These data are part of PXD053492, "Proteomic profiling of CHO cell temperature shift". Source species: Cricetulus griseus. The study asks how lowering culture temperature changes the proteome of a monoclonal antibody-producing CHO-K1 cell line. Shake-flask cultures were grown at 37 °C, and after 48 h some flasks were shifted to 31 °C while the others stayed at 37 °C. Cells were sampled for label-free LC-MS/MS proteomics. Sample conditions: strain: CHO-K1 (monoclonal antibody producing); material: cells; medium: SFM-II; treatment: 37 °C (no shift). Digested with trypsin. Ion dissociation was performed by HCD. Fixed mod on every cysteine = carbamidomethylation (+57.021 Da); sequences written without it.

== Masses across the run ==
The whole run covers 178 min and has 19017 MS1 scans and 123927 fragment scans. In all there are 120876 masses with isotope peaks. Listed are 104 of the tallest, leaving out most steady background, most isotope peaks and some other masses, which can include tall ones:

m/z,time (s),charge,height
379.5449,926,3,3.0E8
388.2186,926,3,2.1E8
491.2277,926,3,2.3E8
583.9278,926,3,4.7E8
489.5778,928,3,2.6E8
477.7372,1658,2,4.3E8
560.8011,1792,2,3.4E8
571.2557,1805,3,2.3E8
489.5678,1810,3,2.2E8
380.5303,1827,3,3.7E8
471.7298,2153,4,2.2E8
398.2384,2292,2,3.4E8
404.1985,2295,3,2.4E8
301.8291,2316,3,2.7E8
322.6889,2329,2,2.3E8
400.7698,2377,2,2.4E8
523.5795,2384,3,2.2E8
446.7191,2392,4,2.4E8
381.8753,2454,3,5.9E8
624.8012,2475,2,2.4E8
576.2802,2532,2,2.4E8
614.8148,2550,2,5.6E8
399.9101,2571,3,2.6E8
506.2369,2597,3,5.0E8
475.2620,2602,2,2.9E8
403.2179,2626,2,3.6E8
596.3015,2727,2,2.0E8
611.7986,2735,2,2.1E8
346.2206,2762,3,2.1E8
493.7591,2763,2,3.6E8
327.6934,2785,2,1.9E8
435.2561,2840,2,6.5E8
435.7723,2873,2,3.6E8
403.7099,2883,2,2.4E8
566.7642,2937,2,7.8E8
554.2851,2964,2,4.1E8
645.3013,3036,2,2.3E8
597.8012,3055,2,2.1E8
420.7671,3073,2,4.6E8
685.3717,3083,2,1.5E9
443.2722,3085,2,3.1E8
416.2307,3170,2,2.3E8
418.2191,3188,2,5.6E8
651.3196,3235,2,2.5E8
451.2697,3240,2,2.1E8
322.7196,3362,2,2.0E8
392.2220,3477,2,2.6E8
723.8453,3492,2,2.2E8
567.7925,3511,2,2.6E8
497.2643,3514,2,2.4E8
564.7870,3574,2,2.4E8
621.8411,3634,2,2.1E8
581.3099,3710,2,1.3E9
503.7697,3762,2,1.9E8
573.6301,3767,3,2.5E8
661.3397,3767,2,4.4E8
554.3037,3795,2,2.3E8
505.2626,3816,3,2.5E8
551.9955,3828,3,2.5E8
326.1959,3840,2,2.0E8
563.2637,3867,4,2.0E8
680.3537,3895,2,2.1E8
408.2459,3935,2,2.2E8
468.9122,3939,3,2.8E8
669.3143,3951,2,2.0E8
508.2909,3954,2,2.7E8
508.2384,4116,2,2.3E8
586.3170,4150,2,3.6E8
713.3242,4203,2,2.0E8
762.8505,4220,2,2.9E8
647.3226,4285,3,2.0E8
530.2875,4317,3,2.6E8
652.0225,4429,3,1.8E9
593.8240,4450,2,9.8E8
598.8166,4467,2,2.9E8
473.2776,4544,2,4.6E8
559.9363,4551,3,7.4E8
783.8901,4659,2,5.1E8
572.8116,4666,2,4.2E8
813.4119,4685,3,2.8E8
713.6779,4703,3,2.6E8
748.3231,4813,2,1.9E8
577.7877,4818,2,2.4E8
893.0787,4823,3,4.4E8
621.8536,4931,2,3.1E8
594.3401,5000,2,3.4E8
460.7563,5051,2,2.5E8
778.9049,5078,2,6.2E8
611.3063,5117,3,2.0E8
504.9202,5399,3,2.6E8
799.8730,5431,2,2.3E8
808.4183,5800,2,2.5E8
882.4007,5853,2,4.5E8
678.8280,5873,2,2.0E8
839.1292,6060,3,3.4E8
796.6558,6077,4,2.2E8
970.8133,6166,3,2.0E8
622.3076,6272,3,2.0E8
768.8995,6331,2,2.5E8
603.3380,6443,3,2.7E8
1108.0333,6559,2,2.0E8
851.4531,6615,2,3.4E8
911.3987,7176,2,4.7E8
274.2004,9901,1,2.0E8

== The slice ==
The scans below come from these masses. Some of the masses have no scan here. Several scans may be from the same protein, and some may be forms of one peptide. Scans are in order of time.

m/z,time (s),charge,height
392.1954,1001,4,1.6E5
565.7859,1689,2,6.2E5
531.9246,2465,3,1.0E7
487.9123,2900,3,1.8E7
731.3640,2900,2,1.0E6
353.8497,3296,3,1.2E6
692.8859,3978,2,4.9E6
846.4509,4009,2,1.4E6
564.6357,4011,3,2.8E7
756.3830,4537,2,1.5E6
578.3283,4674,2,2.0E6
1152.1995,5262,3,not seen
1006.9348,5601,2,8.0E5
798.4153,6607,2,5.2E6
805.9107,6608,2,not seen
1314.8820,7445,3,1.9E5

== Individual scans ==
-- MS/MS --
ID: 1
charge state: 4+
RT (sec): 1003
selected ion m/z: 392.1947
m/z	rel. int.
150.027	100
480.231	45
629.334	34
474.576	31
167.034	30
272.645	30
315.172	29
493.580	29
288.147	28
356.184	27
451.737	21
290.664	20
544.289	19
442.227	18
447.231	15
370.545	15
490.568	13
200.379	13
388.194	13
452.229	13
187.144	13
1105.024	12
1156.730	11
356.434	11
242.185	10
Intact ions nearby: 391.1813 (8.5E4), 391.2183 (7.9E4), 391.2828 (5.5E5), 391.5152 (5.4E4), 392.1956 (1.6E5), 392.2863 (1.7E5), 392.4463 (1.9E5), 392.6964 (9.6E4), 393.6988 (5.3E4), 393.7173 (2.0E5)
Fragment matches: nothing assigned
What it could be: no reliable match

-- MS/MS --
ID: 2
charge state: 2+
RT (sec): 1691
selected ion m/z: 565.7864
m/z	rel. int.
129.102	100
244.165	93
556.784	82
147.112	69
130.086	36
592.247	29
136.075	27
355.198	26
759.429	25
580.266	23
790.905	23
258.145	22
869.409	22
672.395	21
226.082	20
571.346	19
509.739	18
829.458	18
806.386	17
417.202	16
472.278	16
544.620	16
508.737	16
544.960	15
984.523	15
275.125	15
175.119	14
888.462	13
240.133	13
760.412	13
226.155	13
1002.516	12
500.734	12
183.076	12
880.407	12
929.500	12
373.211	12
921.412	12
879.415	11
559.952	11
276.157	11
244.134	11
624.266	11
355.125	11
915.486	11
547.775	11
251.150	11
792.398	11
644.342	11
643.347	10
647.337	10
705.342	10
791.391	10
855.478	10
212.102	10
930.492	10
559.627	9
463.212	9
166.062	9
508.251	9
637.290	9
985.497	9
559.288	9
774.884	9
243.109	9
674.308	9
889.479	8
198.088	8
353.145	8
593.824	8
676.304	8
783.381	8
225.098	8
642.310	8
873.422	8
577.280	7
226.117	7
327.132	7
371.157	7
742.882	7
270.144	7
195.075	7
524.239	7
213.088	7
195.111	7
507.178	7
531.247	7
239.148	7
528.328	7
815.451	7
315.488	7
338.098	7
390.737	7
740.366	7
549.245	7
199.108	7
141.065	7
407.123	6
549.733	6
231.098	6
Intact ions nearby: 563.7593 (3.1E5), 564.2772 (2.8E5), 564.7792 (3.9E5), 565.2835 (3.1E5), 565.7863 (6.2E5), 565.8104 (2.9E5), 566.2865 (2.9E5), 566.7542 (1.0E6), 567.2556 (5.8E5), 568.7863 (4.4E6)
Fragment matches: y1-H2O at 129.102, y1-NH3 at 130.086, y1 at 147.112, b2-H2O at 225.098, b2-NH3 at 226.082, y2-H2O at 226.155, b2 at 243.109, y2 at 244.165, b3-NH3 at 355.125, y3-H2O at 355.198, y3 at 373.211, int. ESTV at 417.202, y4 at 472.278, precursor-H2O(2+) at 556.784, y5 at 571.346, y6 at 672.395, b7-H2O at 740.366, y7 at 759.429, b8-H2O at 869.409, y8 at 888.462, y9-NH3 at 985.497, y9 at 1002.516
What it could be:
1) QNESTVVEPK, probability 0.99
Protein: Nipped-B protein (Nipbl, A0A8C2N1I0)

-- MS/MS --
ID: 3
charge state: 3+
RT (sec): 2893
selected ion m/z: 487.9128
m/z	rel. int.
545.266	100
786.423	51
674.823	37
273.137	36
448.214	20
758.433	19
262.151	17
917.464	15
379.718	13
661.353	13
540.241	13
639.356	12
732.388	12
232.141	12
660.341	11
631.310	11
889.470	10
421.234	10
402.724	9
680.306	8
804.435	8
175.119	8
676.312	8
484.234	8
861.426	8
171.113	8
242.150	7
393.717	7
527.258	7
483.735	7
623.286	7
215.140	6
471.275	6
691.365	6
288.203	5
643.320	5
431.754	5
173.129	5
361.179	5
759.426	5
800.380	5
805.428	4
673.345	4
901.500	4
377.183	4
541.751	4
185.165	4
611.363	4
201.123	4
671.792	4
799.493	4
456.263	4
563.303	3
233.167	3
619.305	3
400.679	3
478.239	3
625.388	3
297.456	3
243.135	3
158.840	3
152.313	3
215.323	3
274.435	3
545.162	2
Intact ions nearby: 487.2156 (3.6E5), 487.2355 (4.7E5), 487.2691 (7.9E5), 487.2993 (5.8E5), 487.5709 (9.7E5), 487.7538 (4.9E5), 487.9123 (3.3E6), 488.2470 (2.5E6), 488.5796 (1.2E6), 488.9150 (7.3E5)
Fragment matches: a2 at 173.129, y1 at 175.119, b2 at 201.123, y2 at 232.141, y5(2+) at 273.137, y3 at 361.179, b7(2+) at 393.717, y4 at 448.214, y5-H2O at 527.258, y5 at 545.266, a6 at 611.363, y11(2+) at 631.310, b6 at 639.356, y12(2+) at 674.823, y6 at 676.312, a7 at 758.433, b7 at 786.423, a8 at 889.470, b8 at 917.464
What it could be:
1) LSNRPAFMPSEGR, probability 0.99
Protein: Actinin, alpha 1 (Actn1, A0A8C2M8H1)

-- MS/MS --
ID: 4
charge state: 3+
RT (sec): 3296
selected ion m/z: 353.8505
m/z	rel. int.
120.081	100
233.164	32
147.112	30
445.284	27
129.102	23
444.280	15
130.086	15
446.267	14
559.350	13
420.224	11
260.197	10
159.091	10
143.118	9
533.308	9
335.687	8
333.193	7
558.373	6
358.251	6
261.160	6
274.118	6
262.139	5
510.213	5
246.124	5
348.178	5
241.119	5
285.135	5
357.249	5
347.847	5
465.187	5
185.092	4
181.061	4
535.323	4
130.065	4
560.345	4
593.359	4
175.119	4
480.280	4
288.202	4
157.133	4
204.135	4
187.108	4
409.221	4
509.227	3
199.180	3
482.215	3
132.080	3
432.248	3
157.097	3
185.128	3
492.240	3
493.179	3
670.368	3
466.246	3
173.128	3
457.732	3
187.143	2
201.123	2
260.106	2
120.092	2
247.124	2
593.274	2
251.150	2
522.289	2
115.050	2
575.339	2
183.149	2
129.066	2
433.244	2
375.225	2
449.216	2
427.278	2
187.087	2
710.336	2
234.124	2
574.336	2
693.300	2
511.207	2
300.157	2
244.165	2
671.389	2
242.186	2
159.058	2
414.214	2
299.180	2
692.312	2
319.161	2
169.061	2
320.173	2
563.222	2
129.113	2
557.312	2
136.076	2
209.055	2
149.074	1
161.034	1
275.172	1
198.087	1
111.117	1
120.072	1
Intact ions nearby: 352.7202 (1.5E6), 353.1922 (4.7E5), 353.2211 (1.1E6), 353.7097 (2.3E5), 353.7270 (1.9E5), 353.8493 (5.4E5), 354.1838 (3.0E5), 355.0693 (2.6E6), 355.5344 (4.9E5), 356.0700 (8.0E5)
Fragment matches: imm F at 120.081, y1-H2O at 129.102, y1-NH3 at 130.086, y1 at 147.112, imm W at 159.091, y2 at 333.193, y5(2+) at 335.687, precursor-H2O(3+) at 347.847, precursor-NH3(3+) at 348.178, y6(2+) at 409.221, y3 at 420.224, y7-NH3(2+) at 457.732, y7(2+) at 466.246, b4-H2O at 509.227, b4-NH3 at 510.213, y4 at 533.308, y5 at 670.368
What it could be:
1) QNFHISWK, probability 0.99
Protein: Actinin, alpha 1 (Actn1, A0A8C2M8H1)

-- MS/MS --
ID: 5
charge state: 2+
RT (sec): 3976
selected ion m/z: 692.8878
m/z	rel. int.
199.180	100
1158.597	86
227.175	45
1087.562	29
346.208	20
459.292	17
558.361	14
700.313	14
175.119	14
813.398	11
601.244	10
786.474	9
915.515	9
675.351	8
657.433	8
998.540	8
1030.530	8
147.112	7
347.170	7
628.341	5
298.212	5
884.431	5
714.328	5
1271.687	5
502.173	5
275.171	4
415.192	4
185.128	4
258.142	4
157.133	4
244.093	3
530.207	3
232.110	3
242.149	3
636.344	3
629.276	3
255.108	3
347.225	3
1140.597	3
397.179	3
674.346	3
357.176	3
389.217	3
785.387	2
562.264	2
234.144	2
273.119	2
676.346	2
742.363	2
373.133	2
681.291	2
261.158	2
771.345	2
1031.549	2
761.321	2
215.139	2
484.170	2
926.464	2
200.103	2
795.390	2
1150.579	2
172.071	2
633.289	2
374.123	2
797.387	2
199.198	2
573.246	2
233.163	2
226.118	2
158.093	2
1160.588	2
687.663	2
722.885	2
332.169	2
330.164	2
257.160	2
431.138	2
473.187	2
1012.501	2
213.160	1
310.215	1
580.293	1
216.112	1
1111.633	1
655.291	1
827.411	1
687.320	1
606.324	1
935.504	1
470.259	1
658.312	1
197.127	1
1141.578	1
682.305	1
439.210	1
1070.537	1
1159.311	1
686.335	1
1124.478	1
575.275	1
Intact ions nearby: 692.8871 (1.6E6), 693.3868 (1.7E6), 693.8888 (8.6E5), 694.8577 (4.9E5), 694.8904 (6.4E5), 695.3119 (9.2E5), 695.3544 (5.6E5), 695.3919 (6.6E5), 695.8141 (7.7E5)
Fragment matches: y1 at 147.112, int. IA-CO at 157.133, int. IA at 185.128, a2 at 199.180, int. AQ at 200.103, int. VI at 213.160, b2 at 227.175, int. IAG at 242.149, int. AGD at 244.093, y2-H2O at 257.160, y2-NH3 at 258.142, y2 at 275.171, b3 at 298.212, y3 at 346.208, int. IAGD at 357.176, int. AGDE at 373.133, int. GDEE at 431.138, y4 at 459.292, b5 at 470.259, int. DEEV at 473.187, y5 at 558.361, y12(2+) at 636.344, y6 at 657.433, y7 at 786.474, b8 at 827.411, y8 at 915.515, y9 at 1030.530, y10-NH3 at 1070.537, y10 at 1087.562, y11-H2O at 1140.597, y11-NH3 at 1141.578, y11 at 1158.597, y12 at 1271.687
What it could be:
1) IIAGDEEVVIAQK, probability 0.99
Protein: Protein transport protein Sec31A (Sec31a, A0A9J7KCA8)

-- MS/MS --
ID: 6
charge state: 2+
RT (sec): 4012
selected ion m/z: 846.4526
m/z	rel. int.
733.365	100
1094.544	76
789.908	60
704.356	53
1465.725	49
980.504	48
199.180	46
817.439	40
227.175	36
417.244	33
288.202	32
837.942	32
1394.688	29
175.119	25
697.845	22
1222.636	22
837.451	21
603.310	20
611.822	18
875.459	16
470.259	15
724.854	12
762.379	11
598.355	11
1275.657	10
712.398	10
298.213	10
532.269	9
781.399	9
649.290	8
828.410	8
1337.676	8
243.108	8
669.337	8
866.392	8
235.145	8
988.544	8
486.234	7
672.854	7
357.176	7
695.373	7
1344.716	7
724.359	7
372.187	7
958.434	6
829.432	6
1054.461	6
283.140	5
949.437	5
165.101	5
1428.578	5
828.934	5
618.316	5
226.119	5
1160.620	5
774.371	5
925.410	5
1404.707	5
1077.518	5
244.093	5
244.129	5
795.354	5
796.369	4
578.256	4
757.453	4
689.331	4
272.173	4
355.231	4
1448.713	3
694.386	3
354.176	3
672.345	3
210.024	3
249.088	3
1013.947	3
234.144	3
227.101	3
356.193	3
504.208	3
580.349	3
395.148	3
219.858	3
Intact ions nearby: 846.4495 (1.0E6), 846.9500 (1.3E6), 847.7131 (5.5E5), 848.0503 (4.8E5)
Fragment matches: y1 at 175.119, a2 at 199.180, b2 at 227.175, int. AGD at 244.093, int. DK at 244.129, y2 at 288.202, b3 at 298.213, b4 at 355.231, int. LAGD at 357.176, int. AGDK at 372.187, y3 at 417.244, b5 at 470.259, y4 at 532.269, b6-H2O at 580.349, b6 at 598.355, y5 at 603.310, y10(2+) at 611.822, y11(2+) at 669.337, y12-NH3(2+) at 689.331, b7-H2O at 694.386, b7-NH3 at 695.373, y12(2+) at 697.845, y6 at 704.356, b7 at 712.398, y13-H2O(2+) at 724.359, y13-NH3(2+) at 724.854, y13(2+) at 733.365, y14-NH3(2+) at 781.399, y14(2+) at 789.908, y7 at 817.439, precursor-H2O(2+) at 837.451, precursor-NH3(2+) at 837.942, b8 at 875.459, y8 at 980.504, b9 at 988.544, y9-NH3 at 1077.518, y9 at 1094.544, b11 at 1160.620, y10 at 1222.636, b12 at 1275.657, y11 at 1337.676, y12 at 1394.688, b13 at 1404.707, y13 at 1465.725
What it could be:
1) ILAGDKNYITADELR, probability 0.99
Protein: Actinin, alpha 1 (Actn1, A0A8C2M8H1)

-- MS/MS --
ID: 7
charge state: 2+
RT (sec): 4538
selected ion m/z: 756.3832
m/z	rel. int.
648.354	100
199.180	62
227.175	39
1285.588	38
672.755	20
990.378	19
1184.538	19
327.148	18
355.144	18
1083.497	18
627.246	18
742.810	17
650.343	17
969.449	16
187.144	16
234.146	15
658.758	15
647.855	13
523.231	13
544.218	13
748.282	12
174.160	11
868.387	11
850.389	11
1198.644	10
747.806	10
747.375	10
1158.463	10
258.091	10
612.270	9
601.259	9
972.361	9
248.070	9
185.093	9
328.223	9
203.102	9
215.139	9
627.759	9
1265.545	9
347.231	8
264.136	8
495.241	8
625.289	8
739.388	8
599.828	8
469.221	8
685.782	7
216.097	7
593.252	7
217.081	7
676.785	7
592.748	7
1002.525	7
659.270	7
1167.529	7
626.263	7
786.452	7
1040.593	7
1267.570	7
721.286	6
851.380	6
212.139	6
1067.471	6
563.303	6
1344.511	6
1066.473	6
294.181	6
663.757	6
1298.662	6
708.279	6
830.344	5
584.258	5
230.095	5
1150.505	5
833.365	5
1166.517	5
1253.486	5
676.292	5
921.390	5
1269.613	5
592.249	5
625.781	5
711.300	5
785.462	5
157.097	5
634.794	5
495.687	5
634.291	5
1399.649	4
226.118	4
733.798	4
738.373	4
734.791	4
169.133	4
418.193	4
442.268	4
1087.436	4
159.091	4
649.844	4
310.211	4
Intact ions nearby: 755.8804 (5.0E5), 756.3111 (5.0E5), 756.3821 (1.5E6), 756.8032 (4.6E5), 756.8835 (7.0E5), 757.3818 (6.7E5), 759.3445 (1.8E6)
Fragment matches: nothing assigned
What it could be: unassigned

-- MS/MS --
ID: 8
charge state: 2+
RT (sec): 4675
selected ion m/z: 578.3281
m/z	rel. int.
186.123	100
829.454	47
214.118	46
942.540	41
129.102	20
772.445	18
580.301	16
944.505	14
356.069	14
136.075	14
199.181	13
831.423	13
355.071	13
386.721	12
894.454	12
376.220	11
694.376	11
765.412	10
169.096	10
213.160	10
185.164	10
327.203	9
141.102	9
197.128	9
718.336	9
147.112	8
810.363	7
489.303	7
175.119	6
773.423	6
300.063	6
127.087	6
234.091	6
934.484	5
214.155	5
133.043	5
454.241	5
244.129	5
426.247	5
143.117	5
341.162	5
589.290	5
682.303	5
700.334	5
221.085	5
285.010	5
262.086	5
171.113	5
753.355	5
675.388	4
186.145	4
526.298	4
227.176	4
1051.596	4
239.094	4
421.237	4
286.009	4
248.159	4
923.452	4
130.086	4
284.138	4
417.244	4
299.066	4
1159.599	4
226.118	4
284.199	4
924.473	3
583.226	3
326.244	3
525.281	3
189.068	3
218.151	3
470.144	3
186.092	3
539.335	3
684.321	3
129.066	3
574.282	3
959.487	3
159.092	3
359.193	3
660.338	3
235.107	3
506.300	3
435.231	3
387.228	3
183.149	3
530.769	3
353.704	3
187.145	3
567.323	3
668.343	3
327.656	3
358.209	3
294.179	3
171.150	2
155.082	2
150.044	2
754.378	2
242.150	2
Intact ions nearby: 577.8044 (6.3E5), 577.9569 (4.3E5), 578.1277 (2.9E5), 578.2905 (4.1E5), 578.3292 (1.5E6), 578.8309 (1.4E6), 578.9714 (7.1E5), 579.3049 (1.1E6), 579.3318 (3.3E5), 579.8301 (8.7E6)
Fragment matches: int. GP-CO at 127.087, y1-H2O at 129.102, y1-NH3 at 130.086, int. IG-CO at 143.117, y1 at 147.112, int. GP at 155.082, imm W at 159.092, int. IG at 171.113, int. VI-CO at 185.164, a2 at 186.123, int. VI at 213.160, b2 at 214.118, int. IQ-CO at 214.155, int. IQ at 242.150, y2 at 248.159, int. PW at 284.138, b3 at 327.203, int. GPW at 341.162, y3-H2O at 358.209, y3-NH3 at 359.193, y3 at 376.220, y6(2+) at 386.721, int. IGPW at 454.241, y4 at 489.303, int. PWIQ at 525.281, y5 at 675.388, y6 at 772.445, y7 at 829.454, y8 at 942.540
What it could be:
1) NVIGPWIQTK, probability 0.99
Protein: Actinin, alpha 1 (Actn1, A0A8C2M8H1)

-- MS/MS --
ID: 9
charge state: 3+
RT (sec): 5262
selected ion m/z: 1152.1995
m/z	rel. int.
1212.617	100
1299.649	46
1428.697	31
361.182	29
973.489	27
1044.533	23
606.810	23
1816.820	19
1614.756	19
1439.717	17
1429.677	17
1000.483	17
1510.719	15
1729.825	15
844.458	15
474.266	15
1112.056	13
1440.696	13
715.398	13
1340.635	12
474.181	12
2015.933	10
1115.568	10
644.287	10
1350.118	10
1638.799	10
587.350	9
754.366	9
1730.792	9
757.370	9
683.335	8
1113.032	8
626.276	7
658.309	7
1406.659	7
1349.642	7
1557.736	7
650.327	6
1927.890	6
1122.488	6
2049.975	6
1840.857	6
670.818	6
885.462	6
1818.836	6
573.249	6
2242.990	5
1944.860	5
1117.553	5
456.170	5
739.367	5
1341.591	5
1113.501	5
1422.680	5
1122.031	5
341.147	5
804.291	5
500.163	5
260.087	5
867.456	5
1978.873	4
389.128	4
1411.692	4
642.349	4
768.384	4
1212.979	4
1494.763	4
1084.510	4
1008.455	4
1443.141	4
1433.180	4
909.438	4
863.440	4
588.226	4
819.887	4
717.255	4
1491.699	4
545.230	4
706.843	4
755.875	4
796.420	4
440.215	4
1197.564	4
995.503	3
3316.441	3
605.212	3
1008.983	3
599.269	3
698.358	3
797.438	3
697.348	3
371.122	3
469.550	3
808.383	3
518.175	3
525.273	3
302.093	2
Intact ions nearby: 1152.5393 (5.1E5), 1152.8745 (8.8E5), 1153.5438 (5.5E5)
Fragment matches: int. DGS at 260.087, b4-H2O at 341.147, y3 at 361.182, int. SDGE at 389.128, int. PDQV at 440.215, b5-H2O at 456.170, b5 at 474.181, y4 at 474.266, b6 at 573.249, y5 at 587.350, y11(2+) at 606.810, b7-H2O at 626.276, b7 at 644.287, y12(2+) at 650.327, b13(2+) at 670.818, y6 at 715.398, b8-H2O at 739.367, b15(2+) at 755.875, b8 at 757.370, b16(2+) at 819.887, y7 at 844.458, b9-H2O at 867.456, b9 at 885.462, y8 at 973.489, b10 at 1000.483, y19(2+) at 1008.455, y9 at 1044.533, y21-H2O(2+) at 1113.032, b22-NH3(2+) at 1113.501, y10 at 1115.568, y21(2+) at 1122.031, y11 at 1212.617, y12 at 1299.649, b13 at 1340.635, y25(2+) at 1349.642, y13-NH3 at 1411.692, b14-NH3 at 1422.680, y13 at 1428.697, y27-NH3(2+) at 1433.180, b14 at 1439.717, b15 at 1510.719, y14 at 1557.736, y15 at 1614.756, b16 at 1638.799, y17 at 1816.820, b18 at 1840.857, y18 at 1944.860, y19 at 2015.933, b22 at 2242.990
What it could be:
1) VDGSDVALKDPDQVAQSDGEESPAAEEQLLGER, probability 0.99
Protein: Protein transport protein Sec31A (Sec31a, A0A9J7KCA8)

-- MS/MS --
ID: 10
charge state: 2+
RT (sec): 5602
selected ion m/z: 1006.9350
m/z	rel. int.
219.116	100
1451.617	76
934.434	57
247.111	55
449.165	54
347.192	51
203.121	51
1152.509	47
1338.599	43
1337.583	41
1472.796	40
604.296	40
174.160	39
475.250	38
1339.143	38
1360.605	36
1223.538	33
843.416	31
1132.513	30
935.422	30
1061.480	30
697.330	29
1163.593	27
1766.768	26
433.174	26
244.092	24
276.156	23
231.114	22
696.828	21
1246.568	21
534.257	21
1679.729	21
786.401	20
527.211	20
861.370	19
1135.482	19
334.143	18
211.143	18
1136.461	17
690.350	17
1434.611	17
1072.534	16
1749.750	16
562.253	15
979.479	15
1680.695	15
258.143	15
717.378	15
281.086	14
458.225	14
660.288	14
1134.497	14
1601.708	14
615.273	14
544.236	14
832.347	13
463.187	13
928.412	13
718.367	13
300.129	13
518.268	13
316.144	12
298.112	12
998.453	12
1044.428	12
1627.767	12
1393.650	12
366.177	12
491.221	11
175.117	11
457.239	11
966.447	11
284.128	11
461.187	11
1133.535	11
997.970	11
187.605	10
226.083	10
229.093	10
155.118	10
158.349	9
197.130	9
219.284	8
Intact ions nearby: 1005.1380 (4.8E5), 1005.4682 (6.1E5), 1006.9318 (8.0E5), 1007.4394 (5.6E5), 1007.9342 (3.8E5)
Fragment matches: a2 at 219.116, int. NN at 229.093, b2 at 247.111, y2-H2O at 258.143, y2 at 276.156, int. NNA at 300.129, b3 at 334.143, y3 at 347.192, b4 at 449.165, y4-H2O at 457.239, y4-NH3 at 458.225, y4 at 475.250, a5 at 534.257, b5-H2O at 544.236, b5 at 562.253, y5 at 604.296, y11-H2O(2+) at 660.288, y6 at 717.378, b8 at 861.370, y8 at 934.434, y9-H2O at 1134.497, y9-NH3 at 1135.482, b10 at 1136.461, y9 at 1152.509, y10 at 1223.538, y11 at 1337.583, y12-NH3 at 1434.611, y12 at 1451.617, y14 at 1679.729, y15-NH3 at 1749.750, y15 at 1766.768
What it could be:
1) M(+15.99)VSDINNAW(+31.99)GCLEQAEK, probability 0.90
Protein: Actinin, alpha 1 (Actn1, A0A8C2M8H1)

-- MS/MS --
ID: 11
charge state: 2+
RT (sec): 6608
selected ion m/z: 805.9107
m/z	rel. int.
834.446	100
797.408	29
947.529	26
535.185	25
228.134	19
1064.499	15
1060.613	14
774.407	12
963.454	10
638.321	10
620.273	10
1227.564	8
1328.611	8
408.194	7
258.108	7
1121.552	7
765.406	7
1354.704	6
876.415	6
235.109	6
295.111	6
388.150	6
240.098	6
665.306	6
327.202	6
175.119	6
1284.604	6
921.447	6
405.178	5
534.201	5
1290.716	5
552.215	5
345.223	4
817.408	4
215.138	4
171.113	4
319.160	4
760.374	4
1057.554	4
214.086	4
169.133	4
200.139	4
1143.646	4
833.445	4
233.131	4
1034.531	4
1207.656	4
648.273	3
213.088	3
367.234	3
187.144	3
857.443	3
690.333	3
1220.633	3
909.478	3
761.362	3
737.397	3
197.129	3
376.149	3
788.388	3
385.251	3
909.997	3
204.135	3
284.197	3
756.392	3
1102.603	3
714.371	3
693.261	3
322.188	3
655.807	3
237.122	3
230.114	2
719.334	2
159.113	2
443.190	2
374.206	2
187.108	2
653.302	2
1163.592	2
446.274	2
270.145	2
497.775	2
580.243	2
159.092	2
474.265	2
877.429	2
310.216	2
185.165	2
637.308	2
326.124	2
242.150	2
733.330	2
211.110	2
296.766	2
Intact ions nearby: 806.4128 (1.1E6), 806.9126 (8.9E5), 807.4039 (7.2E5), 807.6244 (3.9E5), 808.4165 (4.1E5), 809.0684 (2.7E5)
Fragment matches: y1 at 175.119, a2 at 200.139, b2-NH3 at 211.110, b2 at 228.134, b3 at 327.202, y3 at 345.223, y8-H2O at 756.392, y8 at 774.407, precursor-NH3(2+) at 797.408, y9-CH4SO at 857.443, b8-H2O at 876.415, y9 at 921.447, y10 at 1034.531, y11 at 1121.552
What it could be:
1) INVYSIM(+15.99)GGSIDGLR, probability 0.99
Protein: Protein transport protein Sec31A (Sec31a, A0A9J7KCA8)
Likely interfering peptide: GLLTYTSWEDALSR (2+), giving b2 at 171.113, b3 at 284.197, y4 at 446.274, y8 at 963.454, y9 at 1064.499, y10 at 1227.564, y11 at 1328.611

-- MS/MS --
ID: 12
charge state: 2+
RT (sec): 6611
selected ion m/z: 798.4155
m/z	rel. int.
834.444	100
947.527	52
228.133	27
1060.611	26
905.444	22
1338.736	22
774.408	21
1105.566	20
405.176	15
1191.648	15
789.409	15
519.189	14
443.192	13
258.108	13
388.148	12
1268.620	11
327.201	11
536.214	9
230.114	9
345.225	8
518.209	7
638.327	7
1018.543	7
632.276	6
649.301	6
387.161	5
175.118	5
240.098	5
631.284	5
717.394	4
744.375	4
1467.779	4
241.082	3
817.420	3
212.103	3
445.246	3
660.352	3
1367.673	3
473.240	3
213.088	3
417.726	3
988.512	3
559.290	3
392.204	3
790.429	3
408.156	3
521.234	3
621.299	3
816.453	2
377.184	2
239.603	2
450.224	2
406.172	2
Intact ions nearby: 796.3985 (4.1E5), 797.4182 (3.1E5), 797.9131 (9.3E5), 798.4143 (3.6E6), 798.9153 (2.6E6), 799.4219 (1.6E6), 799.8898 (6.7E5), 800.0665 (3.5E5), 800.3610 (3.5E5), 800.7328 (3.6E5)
Fragment matches: y1 at 175.118, b2 at 228.133, b3 at 327.201, y3 at 345.225, b4-NH3 at 473.240, b5-H2O at 559.290, y7 at 717.394, y8 at 774.408, precursor-NH3(2+) at 789.409, y9 at 905.444, y10 at 1018.543, y11 at 1105.566, y12 at 1268.620, y13 at 1367.673
What it could be:
1) INVYSIMGGSIDGLR with an M+1 precursor, probability 0.99
Protein: Protein transport protein Sec31A (Sec31a, A0A9J7KCA8)

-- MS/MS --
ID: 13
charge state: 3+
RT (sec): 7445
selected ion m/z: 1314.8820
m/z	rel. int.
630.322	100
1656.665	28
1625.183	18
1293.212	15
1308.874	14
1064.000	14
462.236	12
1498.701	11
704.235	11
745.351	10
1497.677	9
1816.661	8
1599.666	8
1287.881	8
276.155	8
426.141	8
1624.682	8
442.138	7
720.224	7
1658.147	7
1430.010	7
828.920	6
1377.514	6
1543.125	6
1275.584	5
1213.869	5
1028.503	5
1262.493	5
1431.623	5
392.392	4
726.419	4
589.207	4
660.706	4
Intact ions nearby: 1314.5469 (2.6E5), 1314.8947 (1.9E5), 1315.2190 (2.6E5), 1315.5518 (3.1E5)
Fragment matches: y2 at 276.155, y3 at 462.236, y5 at 630.322, y6 at 745.351, y13(2+) at 828.920, y17(2+) at 1064.000, precursor-H2O(3+) at 1308.874, b22(2+) at 1430.010, y23-NH3(2+) at 1431.623, b24(2+) at 1543.125, b25(2+) at 1599.666, b14 at 1816.661
What it could be:
1) (+43.01)-M(+15.99)DHYDSQQTNDYMQPEEDWDRDLLLDPAWEK, probability 0.15
2) (+43.01)-MDHYDSQQTNDYM(+15.99)QPEEDWDRDLLLDPAWEK, probability 0.10
Protein: Actinin, alpha 1 (Actn1, A0A8C2M8H1), if the peptide is right

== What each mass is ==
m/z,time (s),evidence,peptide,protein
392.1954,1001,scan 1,unknown,-
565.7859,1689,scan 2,QNESTVVEPK,Nipbl
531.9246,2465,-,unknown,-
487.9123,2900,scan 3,LSNRPAFMPSEGR,Actn1
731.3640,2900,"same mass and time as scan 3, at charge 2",LSNRPAFMPSEGR,Actn1
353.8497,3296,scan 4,QNFHISWK,Actn1
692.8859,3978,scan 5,IIAGDEEVVIAQK,Sec31a
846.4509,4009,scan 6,ILAGDKNYITADELR,Actn1
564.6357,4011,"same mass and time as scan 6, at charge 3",ILAGDKNYITADELR,Actn1
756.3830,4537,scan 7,unknown,-
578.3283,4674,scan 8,NVIGPWIQTK,Actn1
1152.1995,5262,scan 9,VDGSDVALKDPDQVAQSDGEESPAAEEQLLGER,Sec31a
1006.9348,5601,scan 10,M(+15.99)VSDINNAW(+31.99)GCLEQAEK,Actn1
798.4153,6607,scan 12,INVYSIMGGSIDGLR with an M+1 precursor,Sec31a
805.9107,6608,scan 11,INVYSIM(+15.99)GGSIDGLR,Sec31a
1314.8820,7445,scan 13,(+43.01)-M(+15.99)DHYDSQQTNDYMQPEEDWDRDLLLDPAWEK (only a guess),"Actn1, if the peptide is right"

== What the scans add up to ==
- Scans 3, 4, 6, 8 and 10: 5 peptides of Actinin, alpha 1 (Actn1, A0A8C2M8H1). These scans cover residues 167-174, 347-376, 640-649 and 857-871 of its 914 residues. Scan 13 may belong here too.
- Scans 5, 9, 11 and 12: 3 peptides of Protein transport protein Sec31A (Sec31a, A0A9J7KCA8). These scans cover residues 106-118, 328-342 and 511-543 of its 1250 residues.